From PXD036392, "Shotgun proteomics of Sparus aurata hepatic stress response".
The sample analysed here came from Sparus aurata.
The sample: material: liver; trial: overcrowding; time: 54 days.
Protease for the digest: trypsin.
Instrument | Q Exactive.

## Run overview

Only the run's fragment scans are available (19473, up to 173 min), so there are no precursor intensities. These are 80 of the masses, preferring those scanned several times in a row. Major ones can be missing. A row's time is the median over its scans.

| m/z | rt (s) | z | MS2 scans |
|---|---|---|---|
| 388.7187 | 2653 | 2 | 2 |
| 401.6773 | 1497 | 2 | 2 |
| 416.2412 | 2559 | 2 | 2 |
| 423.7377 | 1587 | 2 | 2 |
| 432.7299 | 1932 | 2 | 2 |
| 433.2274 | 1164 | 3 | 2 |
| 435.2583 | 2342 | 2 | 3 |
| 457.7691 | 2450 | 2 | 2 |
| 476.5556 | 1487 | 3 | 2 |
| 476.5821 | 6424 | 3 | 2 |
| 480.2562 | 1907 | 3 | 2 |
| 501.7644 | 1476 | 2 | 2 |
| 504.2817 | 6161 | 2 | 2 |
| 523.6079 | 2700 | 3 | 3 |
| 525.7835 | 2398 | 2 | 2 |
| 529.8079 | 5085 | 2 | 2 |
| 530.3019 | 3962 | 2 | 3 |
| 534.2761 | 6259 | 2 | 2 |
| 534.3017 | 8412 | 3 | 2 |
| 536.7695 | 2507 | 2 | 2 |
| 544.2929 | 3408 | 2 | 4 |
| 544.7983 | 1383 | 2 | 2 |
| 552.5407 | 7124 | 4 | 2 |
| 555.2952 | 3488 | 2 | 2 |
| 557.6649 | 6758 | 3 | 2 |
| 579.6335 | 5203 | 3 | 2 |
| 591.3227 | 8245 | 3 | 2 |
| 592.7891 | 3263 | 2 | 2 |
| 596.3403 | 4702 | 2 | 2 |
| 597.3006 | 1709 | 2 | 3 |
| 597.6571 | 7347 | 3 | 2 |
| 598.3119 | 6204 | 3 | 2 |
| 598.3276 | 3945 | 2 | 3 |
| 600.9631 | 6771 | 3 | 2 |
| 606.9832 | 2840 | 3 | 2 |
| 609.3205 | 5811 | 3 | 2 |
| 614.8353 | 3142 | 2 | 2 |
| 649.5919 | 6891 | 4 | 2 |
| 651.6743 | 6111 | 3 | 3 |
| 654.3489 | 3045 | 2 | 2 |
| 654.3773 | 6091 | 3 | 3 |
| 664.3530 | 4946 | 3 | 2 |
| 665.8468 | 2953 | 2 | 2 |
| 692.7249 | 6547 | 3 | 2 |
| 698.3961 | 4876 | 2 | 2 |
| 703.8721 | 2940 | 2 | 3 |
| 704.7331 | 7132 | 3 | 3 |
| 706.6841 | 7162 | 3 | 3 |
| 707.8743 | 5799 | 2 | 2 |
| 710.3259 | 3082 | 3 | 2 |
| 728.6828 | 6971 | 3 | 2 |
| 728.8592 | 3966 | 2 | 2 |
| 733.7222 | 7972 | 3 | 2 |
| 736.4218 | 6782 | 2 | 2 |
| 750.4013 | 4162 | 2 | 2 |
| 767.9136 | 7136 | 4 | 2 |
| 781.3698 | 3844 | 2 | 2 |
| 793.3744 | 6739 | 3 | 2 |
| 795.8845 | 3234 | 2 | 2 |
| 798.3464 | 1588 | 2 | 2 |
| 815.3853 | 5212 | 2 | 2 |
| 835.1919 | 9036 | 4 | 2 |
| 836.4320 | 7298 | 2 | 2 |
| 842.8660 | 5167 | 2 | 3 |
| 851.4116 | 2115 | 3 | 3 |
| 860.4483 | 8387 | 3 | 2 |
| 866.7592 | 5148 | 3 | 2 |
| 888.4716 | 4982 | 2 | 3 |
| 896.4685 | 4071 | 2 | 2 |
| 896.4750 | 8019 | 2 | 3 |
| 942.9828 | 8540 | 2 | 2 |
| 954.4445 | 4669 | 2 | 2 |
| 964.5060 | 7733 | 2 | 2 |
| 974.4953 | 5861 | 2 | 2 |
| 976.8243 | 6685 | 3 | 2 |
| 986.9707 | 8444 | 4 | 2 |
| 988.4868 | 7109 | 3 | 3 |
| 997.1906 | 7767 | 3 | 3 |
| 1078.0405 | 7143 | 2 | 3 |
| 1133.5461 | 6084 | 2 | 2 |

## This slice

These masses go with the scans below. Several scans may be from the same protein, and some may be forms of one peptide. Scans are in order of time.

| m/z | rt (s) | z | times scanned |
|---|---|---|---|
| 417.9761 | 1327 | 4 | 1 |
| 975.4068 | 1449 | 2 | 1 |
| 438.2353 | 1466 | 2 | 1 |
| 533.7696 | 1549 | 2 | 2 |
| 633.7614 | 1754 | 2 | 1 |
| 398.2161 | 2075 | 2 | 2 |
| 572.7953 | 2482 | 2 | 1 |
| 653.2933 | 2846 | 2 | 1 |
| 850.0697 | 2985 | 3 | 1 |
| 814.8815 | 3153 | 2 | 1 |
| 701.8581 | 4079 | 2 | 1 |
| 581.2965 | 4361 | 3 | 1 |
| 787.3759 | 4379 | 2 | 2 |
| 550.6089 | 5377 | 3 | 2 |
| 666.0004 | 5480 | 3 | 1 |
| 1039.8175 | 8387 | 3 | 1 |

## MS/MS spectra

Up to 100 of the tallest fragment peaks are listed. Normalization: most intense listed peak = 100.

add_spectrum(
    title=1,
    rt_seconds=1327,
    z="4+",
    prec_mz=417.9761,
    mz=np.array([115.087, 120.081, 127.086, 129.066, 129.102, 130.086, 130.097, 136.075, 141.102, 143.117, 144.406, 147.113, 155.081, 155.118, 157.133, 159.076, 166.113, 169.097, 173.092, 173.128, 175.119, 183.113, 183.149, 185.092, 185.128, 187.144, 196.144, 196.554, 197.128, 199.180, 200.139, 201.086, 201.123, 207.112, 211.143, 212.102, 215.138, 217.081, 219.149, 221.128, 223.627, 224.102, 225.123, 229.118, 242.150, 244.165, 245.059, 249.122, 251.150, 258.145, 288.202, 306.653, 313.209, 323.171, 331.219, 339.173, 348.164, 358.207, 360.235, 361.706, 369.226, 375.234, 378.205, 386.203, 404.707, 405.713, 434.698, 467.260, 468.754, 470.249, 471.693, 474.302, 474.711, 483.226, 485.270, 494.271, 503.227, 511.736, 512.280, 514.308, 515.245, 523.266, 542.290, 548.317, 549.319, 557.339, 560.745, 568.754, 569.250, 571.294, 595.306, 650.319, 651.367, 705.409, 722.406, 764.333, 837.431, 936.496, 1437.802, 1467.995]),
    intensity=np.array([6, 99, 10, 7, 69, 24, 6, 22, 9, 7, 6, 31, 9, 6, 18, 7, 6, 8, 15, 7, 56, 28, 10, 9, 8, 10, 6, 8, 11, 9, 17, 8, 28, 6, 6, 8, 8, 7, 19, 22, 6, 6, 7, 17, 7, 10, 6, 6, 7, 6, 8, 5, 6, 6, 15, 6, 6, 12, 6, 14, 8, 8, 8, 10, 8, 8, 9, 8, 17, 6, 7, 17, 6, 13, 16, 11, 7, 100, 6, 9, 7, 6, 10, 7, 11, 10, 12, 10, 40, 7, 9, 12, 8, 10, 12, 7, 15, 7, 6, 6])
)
Fragment matches: 147.113 y1 +K, 358.207 y3 +PN, 514.308 y4 +R, 651.367 y5 +H, 722.406 y6 +A, 361.706 y6++, 837.431 y7 +D, 936.496 y8 +V, 468.754 y8++, 542.290 y9++ +F, 200.139 b2 +KA, 386.203 b4 +GE, 485.270 b5 +V, 470.249 b13+++, 129.102 y1-H2O, 130.086 y1-NH3, 183.113 b2-NH3, 120.081 b3-H2O++, 185.092 b4-NH3++, 467.260 b5-H2O
Hits:
1. KAGEVTFVDAHRPNK 0.99

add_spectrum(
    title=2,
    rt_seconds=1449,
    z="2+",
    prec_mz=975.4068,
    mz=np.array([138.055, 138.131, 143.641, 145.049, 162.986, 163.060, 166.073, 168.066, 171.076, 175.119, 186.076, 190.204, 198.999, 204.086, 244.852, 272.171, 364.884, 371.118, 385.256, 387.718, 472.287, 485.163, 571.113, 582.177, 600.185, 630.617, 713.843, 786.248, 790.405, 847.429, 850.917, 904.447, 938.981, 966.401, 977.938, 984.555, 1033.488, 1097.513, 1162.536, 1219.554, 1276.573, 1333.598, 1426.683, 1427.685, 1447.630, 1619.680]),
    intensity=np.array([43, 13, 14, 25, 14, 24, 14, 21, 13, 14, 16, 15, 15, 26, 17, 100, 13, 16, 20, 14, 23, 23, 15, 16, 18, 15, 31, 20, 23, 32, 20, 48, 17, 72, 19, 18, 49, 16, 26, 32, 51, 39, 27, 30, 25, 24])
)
Fragment matches: 175.119 y1 +R, 272.171 y2 +P, 385.256 y3 +L, 472.287 y4 +S, 790.405 y8, 847.429 y9 +G, 904.447 y10 +G, 1033.488 y11 +E, 1162.536 y12 +E, 1219.554 y13 +G, 1276.573 y14 +G, 1333.598 y15 +G, 1447.630 y17 +GG, 1619.680 y19 +GD, 371.118 b4-NH3, 485.163 b5-H2O, 600.185 b7-NH3, 966.401 precursor-H2O++
Hits:
1. QSDGDGGGGGEEGGGSSSSLPR 0.99

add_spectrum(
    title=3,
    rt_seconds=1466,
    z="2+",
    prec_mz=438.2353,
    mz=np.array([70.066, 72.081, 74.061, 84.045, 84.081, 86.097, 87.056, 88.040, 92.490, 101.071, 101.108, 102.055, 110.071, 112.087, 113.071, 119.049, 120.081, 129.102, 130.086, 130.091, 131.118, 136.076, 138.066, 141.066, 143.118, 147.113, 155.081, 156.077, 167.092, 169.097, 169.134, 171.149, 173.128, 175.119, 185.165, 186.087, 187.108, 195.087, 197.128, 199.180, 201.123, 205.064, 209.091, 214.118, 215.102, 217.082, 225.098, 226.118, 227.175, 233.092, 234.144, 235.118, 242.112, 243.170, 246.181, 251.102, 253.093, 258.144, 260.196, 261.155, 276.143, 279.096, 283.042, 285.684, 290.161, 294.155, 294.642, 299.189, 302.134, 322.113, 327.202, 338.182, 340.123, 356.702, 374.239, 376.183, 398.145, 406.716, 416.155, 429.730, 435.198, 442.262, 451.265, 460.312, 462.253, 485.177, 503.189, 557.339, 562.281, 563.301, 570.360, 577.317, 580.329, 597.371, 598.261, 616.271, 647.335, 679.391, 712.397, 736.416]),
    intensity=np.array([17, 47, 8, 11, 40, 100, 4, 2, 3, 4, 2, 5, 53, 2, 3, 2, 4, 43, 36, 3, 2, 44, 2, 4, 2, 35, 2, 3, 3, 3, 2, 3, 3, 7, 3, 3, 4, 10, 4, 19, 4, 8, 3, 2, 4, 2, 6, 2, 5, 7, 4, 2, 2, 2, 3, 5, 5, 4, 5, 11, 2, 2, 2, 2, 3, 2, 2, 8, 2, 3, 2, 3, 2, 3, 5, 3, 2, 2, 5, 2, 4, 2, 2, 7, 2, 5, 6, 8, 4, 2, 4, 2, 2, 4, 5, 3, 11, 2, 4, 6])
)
Fragment matches: 147.113 y1 +K, 260.196 y2 +L, 460.312 y4 +SL, 597.371 y5 +H, 299.189 y5++, 712.397 y6 +D, 356.702 y6++, 279.096 b2 +YD, 416.155 b3 +H, 503.189 b4 +S, 616.271 b5 +L, 129.102 y1-H2O, 130.086 y1-NH3, 243.170 y2-NH3, 398.145 b3-H2O, 485.177 b4-H2O, 598.261 b5-H2O, 251.102 a2, 173.128 int(SL-CO), 199.180 int(LL-CO), 201.123 int(SL), 225.098 int(HS), 227.175 int(LL), 253.093 int(DH), 322.113 int(DHS-H2O), 338.182 int(HSL), 340.123 int(DHS), 451.265 int(HSLL), 84.081 imm(K-NH3), 86.097 imm(L/I), 88.040 imm(D), 101.108 imm(K), 110.071 imm(H), 136.076 imm(Y)
Hits:
1. YDHSLLK 0.99

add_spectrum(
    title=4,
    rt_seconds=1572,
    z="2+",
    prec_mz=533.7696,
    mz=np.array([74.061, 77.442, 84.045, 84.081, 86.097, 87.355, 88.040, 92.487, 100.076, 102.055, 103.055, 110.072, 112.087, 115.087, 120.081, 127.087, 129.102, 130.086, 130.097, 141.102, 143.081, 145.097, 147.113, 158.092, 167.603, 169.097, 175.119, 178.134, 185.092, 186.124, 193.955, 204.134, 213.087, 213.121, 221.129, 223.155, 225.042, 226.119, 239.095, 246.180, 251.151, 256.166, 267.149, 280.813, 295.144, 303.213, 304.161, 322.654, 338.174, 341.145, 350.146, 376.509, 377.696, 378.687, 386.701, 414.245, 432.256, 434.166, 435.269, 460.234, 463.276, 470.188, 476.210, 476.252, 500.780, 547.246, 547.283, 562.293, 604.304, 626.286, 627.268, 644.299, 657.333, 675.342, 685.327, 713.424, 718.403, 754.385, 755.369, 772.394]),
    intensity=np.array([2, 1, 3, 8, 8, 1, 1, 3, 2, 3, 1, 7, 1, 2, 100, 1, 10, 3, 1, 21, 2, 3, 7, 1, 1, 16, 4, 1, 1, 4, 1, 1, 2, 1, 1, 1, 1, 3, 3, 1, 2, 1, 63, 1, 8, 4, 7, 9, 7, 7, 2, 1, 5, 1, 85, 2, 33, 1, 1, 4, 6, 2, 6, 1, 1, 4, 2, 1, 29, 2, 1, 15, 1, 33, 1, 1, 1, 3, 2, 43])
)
Fragment matches: 147.113 y1 +K, 303.213 y2 +R, 432.256 y3 +E, 547.283 y4 +D, 604.304 y5 +G, 675.342 y6 +A, 338.174 y6++, 772.394 y7 +P, 386.701 y7++, 460.234 y8++ +F, 295.144 b2 +FF, 129.102 y1-H2O, 130.086 y1-NH3, 414.245 y3-H2O, 657.333 y6-H2O, 754.385 y7-H2O, 755.369 y7-NH3, 377.696 y7-H2O++, 267.149 a2, 141.102 int(PA-CO), 169.097 int(PA), 226.119 int(PAG), 341.145 int(PAGD), 470.188 int(PAGDE), 626.286 int(PAGDER), 84.045 imm(E-H2O), 84.081 imm(K-NH3), 88.040 imm(D), 102.055 imm(E), 112.087 imm(R-NH3), 120.081 imm(F)
Hits:
1. FFPAGDERK 0.99

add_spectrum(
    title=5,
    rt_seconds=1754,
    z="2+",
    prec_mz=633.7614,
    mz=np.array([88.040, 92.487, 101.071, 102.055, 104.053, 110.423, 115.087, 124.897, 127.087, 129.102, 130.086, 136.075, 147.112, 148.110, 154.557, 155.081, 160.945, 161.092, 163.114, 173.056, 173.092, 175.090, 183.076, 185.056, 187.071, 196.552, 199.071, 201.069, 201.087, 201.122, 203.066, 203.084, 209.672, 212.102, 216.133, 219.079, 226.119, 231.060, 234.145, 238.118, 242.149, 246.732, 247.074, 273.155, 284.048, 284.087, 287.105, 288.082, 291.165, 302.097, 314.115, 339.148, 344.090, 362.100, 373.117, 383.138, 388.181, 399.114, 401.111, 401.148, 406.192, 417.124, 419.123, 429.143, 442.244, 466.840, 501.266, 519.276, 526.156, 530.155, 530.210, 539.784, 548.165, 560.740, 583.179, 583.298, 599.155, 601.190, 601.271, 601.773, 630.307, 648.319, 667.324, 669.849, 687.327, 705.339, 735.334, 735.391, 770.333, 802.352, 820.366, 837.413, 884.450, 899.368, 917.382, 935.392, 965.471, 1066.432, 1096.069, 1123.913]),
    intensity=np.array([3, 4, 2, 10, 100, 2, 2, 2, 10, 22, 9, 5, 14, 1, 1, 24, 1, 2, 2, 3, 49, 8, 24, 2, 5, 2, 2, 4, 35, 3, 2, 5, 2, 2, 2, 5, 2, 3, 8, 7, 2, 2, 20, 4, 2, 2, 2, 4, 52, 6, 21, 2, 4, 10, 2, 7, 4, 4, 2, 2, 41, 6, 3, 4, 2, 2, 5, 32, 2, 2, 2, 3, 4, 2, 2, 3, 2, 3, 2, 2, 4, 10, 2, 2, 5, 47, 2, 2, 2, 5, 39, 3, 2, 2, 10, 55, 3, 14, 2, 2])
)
Fragment matches: 147.112 y1 +K, 234.145 y2 +S, 291.165 y3 +G, 406.192 y4 +D, 519.276 y5 +I, 648.319 y6 +E, 705.339 y7 +G, 820.366 y8 +D, 935.392 y9 +D, 1066.432 y10 +M, 201.087 b2 +EA, 129.102 y1-H2O, 130.086 y1-NH3, 216.133 y2-H2O, 273.155 y3-H2O, 388.181 y4-H2O, 501.266 y5-H2O, 630.307 y6-H2O, 687.327 y7-H2O, 802.352 y8-H2O, 917.382 y9-H2O, 183.076 b2-H2O, 314.115 b3-H2O, 429.143 b4-H2O, 601.190 b6-H2O, 102.055 a1, 173.092 a2, 173.056 int(DG), 175.090 int(AM-CO), 187.071 int(GE), 203.066 int(DD-CO), 203.084 int(AM), 219.079 int(MD-CO), 231.060 int(DD), 247.074 int(MD), 284.087 int(DGE-H2O), 288.082 int(DDG), 302.097 int(DGE), 362.100 int(MDD), 417.124 int(DDGE), 419.123 int(MDDG), 88.040 imm(D), 104.053 imm(M)
Hits:
1. EAMDDGEIDGSK 0.99

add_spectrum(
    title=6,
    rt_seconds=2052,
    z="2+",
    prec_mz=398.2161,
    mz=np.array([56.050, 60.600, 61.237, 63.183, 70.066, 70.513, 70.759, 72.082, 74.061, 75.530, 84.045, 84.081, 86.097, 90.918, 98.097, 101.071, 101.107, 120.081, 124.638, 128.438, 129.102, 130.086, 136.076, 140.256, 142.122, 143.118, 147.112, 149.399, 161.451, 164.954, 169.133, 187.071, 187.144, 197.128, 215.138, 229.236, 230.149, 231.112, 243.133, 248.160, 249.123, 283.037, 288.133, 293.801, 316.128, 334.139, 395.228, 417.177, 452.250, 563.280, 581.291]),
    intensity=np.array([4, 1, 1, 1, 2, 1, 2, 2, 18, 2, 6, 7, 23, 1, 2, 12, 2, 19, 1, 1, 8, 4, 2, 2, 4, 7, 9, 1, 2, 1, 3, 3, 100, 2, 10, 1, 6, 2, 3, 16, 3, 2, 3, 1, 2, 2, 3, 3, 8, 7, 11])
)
Fragment matches: 147.112 y1 +K, 248.160 y2 +T, 395.228 y3 +F, 452.250 y4 +G, 581.291 y5 +E, 215.138 b2 +TL, 129.102 y1-H2O, 130.086 y1-NH3, 230.149 y2-H2O, 563.280 y5-H2O, 197.128 b2-H2O, 74.061 a1, 187.144 a2, 187.071 int(EG), 231.112 int(FT-H2O), 243.133 int(LE), 249.123 int(FT), 316.128 int(EGF-H2O), 334.139 int(EGF), 84.045 imm(E-H2O), 84.081 imm(K-NH3), 86.097 imm(L/I), 101.107 imm(K), 120.081 imm(F)
Hits:
1. TLEGFTK 0.99

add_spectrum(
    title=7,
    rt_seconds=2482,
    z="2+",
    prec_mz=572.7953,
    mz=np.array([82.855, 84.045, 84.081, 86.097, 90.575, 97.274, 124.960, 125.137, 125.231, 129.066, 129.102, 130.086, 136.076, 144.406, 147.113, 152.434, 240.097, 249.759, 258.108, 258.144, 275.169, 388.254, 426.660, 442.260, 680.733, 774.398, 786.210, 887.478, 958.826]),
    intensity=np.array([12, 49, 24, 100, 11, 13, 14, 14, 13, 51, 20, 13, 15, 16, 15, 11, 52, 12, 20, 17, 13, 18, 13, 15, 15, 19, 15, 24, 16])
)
Fragment matches: 147.113 y1 +K, 275.169 y2 +Q, 388.254 y3 +I, 774.398 y7, 887.478 y8 +L, 258.108 b2 +EQ, 129.102 y1-H2O, 130.086 y1-NH3, 258.144 y2-NH3, 240.097 b2-H2O, 84.045 imm(E-H2O), 84.081 imm(K-NH3), 86.097 imm(L/I)
Hits:
1. EQLGDDVIQK 0.99

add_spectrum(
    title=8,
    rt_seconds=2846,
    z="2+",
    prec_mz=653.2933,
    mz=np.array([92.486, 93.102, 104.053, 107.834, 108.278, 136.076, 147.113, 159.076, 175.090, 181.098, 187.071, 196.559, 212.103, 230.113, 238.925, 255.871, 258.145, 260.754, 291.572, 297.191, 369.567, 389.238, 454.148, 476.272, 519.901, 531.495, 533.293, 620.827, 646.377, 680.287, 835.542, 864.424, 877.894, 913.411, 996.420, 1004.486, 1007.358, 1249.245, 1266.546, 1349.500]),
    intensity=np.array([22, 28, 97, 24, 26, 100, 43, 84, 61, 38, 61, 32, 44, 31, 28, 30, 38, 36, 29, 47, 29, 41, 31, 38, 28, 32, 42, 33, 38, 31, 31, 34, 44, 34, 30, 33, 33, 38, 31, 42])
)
Fragment matches: 147.113 y1 +K, 389.238 y3 +LE, 476.272 y4 +S, 533.293 y5 +G, 646.377 y6 +L, 1004.486 y10, 187.071 b2 +GE, 258.145 y2-H2O, 159.076 a2
Hits:
1. GEDGDADLGSLEK 0.99

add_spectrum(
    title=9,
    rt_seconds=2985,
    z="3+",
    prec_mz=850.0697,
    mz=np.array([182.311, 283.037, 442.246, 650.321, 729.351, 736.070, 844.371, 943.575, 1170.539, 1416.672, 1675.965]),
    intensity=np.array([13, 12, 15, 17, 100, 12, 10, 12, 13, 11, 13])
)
Fragment matches: 729.351 y7, 844.371 y8 +D, 1170.539 y12, 650.321 b6
Hits:
1. DGHVLQPSSSPSVSPASADPPADSSR 0.60

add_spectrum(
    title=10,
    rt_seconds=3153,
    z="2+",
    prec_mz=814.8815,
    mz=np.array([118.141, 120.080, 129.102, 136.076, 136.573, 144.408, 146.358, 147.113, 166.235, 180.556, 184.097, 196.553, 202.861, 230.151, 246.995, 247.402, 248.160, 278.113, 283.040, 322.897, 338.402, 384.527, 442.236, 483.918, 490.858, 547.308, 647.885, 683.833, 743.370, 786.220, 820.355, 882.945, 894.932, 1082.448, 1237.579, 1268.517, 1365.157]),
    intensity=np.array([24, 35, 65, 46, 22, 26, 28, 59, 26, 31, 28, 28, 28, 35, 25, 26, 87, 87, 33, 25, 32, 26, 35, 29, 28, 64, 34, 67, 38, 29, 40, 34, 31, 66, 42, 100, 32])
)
Fragment matches: 147.113 y1 +K, 248.160 y2 +T, 547.308 y5 +GEL, 683.833 y12++, 820.355 b7, 1082.448 b9 +FD, 1268.517 b11 +GE, 129.102 y1-H2O, 230.151 y2-H2O, 120.080 imm(F)
Hits:
1. FDEGRNTFDGELTK 0.90

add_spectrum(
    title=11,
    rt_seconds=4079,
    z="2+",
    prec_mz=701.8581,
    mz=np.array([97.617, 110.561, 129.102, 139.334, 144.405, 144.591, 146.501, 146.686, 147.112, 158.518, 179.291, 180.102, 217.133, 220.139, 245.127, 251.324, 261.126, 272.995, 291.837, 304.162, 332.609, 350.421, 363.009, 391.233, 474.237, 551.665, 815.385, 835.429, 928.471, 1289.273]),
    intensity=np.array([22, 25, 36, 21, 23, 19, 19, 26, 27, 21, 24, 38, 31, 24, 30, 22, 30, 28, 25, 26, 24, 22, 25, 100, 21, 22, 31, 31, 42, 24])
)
Fragment matches: none
Hits: no confident match

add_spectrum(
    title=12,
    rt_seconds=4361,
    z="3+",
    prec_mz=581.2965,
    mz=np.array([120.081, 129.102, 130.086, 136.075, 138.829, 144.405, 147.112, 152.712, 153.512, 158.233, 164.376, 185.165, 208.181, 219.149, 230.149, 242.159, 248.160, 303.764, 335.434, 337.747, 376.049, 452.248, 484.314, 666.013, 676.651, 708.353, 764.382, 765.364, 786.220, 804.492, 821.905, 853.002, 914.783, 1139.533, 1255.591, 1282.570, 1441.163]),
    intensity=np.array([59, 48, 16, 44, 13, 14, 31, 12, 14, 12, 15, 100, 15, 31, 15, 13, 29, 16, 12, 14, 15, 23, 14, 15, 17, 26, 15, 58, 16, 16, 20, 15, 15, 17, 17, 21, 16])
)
Against scan 6, the neutral mass is about 946.45 Da heavier. Recurring here: that scan's y1, y2 and y4.
Fragment matches: 147.112 y1 +K, 248.160 y2 +T, 452.248 y4 +GF, 765.364 y13++, 821.905 y14++ +I, 129.102 y1-H2O, 130.086 y1-NH3, 230.149 y2-H2O, 185.165 a2, 120.081 imm(F), 136.075 imm(Y)
Hits:
1. VIDYNGERTLEGFTK 0.90

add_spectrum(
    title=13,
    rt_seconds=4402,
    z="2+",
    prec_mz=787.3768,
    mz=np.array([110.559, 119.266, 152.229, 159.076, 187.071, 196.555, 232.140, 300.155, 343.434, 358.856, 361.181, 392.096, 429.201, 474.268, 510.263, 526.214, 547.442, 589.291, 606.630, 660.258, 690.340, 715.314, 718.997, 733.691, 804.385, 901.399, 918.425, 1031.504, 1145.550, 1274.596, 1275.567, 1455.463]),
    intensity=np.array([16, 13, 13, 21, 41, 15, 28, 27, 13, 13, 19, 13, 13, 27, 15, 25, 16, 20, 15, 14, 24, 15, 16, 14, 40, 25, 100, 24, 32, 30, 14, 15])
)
Fragment matches: 232.140 y2 +GR, 361.181 y3 +E, 474.268 y4 +I, 589.291 y5 +D, 690.340 y6 +T, 804.385 y7 +N, 918.425 y8 +N, 1031.504 y9 +L, 1145.550 y10 +N, 1274.596 y11 +E, 187.071 b2 +DA, 300.155 b3 +L, 429.201 b4 +E, 901.399 y8-NH3, 526.214 b5-NH3, 159.076 a2
Hits:
1. DALENLNNTDIEGR 0.99

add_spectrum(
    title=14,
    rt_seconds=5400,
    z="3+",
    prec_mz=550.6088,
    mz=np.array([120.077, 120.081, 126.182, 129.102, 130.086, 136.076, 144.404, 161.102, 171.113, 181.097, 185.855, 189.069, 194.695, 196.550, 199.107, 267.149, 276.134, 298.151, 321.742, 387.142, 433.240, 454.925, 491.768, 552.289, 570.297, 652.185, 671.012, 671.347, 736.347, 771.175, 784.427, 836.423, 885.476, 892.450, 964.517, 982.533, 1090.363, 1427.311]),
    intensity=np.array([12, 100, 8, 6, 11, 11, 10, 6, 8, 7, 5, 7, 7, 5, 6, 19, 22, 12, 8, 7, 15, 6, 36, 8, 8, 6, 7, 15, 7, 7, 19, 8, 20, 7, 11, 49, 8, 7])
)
Fragment matches: 433.240 y5, 570.297 y6 +H, 671.347 y7 +T, 784.427 y8 +L, 885.476 y9 +T, 982.533 y10 +P, 491.768 y10++, 129.102 y1-H2O, 130.086 y1-NH3, 552.289 y6-H2O, 964.517 y10-H2O, 171.113 int(PT-CO), 181.097 int(PT-H2O), 189.069 int(GM), 199.107 int(PT), 276.134 int(GAF), 120.081 imm(F)
Hits:
1. GGMGAFFPTLTHTGGAK 0.90

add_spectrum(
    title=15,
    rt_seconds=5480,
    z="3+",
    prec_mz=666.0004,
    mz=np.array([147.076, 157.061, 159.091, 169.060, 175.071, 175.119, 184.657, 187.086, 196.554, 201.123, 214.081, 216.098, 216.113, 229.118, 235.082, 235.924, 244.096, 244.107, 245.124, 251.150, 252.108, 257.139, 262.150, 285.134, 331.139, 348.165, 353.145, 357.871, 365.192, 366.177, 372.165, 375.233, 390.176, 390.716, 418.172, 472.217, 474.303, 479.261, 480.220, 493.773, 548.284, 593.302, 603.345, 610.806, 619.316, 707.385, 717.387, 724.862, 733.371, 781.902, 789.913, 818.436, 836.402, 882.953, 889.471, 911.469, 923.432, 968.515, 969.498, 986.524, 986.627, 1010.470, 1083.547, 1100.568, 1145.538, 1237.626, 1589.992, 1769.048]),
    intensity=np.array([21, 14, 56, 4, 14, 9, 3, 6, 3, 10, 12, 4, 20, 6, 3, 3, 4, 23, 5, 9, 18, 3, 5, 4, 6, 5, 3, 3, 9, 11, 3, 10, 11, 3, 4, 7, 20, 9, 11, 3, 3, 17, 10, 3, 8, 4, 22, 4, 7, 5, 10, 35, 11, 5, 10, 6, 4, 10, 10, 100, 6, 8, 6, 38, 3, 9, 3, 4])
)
Fragment matches: 175.119 y1 +R, 262.150 y2 +S, 375.233 y3 +I, 474.303 y4 +V, 603.345 y5 +E, 717.387 y6 +N, 818.436 y7 +T, 889.471 y8 +A, 986.524 y9 +P, 1100.568 y10 +N, 1237.626 y11 +H, 619.316 y11++, 733.371 y13++ +DI, 789.913 y14++ +L, 882.953 y15++ +W, 911.469 y16++ +G, 175.071 b2 +SS, 418.172 b4 +GW, 1010.470 b9, 245.124 y2-NH3, 968.515 y9-H2O, 969.498 y9-NH3, 1083.547 y10-NH3, 610.806 y11-NH3++, 724.862 y13-NH3++, 157.061 b2-H2O, 214.081 b3-H2O, 147.076 a2, 390.176 a4, 201.123 int(IS), 216.098 int(TN), 216.113 int(GW-CO), 229.118 int(LD), 244.107 int(GW), 251.150 int(IH), 252.108 int(HN), 331.139 int(SGW), 365.192 int(IHN), 366.177 int(DIH), 472.217 int(GWLD), 479.261 int(LDIH), 480.220 int(DIHN), 159.091 imm(W)
Hits:
1. SSGWLDIHNPATNEVISR 0.75

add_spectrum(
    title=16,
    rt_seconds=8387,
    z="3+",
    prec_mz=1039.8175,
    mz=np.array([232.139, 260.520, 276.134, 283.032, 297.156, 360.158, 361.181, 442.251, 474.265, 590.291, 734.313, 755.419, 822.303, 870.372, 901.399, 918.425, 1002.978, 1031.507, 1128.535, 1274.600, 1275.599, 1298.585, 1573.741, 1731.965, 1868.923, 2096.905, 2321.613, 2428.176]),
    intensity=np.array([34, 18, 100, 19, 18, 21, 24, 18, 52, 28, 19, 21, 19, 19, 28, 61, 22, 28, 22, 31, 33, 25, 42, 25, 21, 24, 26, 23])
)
Compared with scan 13, the neutral mass is about 1543.69 Da heavier. The peaks in common include scan 13's y2, y3, y4, y8, y9 and y11.
Fragment matches: 232.139 y2 +GR, 361.181 y3 +E, 474.265 y4 +I, 918.425 y8, 1031.507 y9 +L, 1274.600 y11 +EN, 1573.741 y14 +DAL, 1298.585 y23++, 276.134 b3 +GFA, 901.399 y8-NH3, 1128.535 y10-NH3, 1275.599 y11 isotope
Hits:
1. GFAFVEFESTDDAKDALENLNNTDIEGR 0.90

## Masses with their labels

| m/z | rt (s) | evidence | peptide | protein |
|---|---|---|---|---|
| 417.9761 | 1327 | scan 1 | KAGEVTFVDAHRPNK | srsf5a |
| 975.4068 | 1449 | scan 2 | QSDGDGGGGGEEGGGSSSSLPR | atxn2l |
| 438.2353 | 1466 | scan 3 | YDHSLLK | fga |
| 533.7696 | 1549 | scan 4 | FFPAGDERK | P4HB |
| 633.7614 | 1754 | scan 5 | EAMDDGEIDGSK | ncl |
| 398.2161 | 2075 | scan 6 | TLEGFTK | P4HB |
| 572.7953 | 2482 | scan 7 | EQLGDDVIQK | PMM2 |
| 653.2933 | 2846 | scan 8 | GEDGDADLGSLEK | srprb |
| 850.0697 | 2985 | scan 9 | DGHVLQPSSSPSVSPASADPPADSSR (uncertain) | atxn2l, if the peptide is right |
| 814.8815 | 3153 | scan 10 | FDEGRNTFDGELTK | P4HB |
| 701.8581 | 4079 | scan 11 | unknown | - |
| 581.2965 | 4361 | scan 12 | VIDYNGERTLEGFTK | P4HB |
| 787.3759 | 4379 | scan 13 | DALENLNNTDIEGR | ncl |
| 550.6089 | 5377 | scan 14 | GGMGAFFPTLTHTGGAK | fga |
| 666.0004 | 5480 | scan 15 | SSGWLDIHNPATNEVISR (uncertain) | - |
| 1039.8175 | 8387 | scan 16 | GFAFVEFESTDDAKDALENLNNTDIEGR | ncl |

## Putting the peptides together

- Scans 3 and 14: 2 peptides of Fibrinogen alpha chain (fga, A0A671UFZ0). These scans cover residues 103-109 and 415-431 of its 723 residues.
- Scans 4, 6, 10 and 12: 4 peptides of Protein disulfide-isomerase (P4HB, A0A671TLY7). These scans cover residues 207-220 and 443-466 of its 513 residues.
- Scans 5, 13 and 16: 3 peptides of Nucleolin (ncl, A0A671Z3U5). These scans cover residues 485-512 and 591-602 of its 694 residues.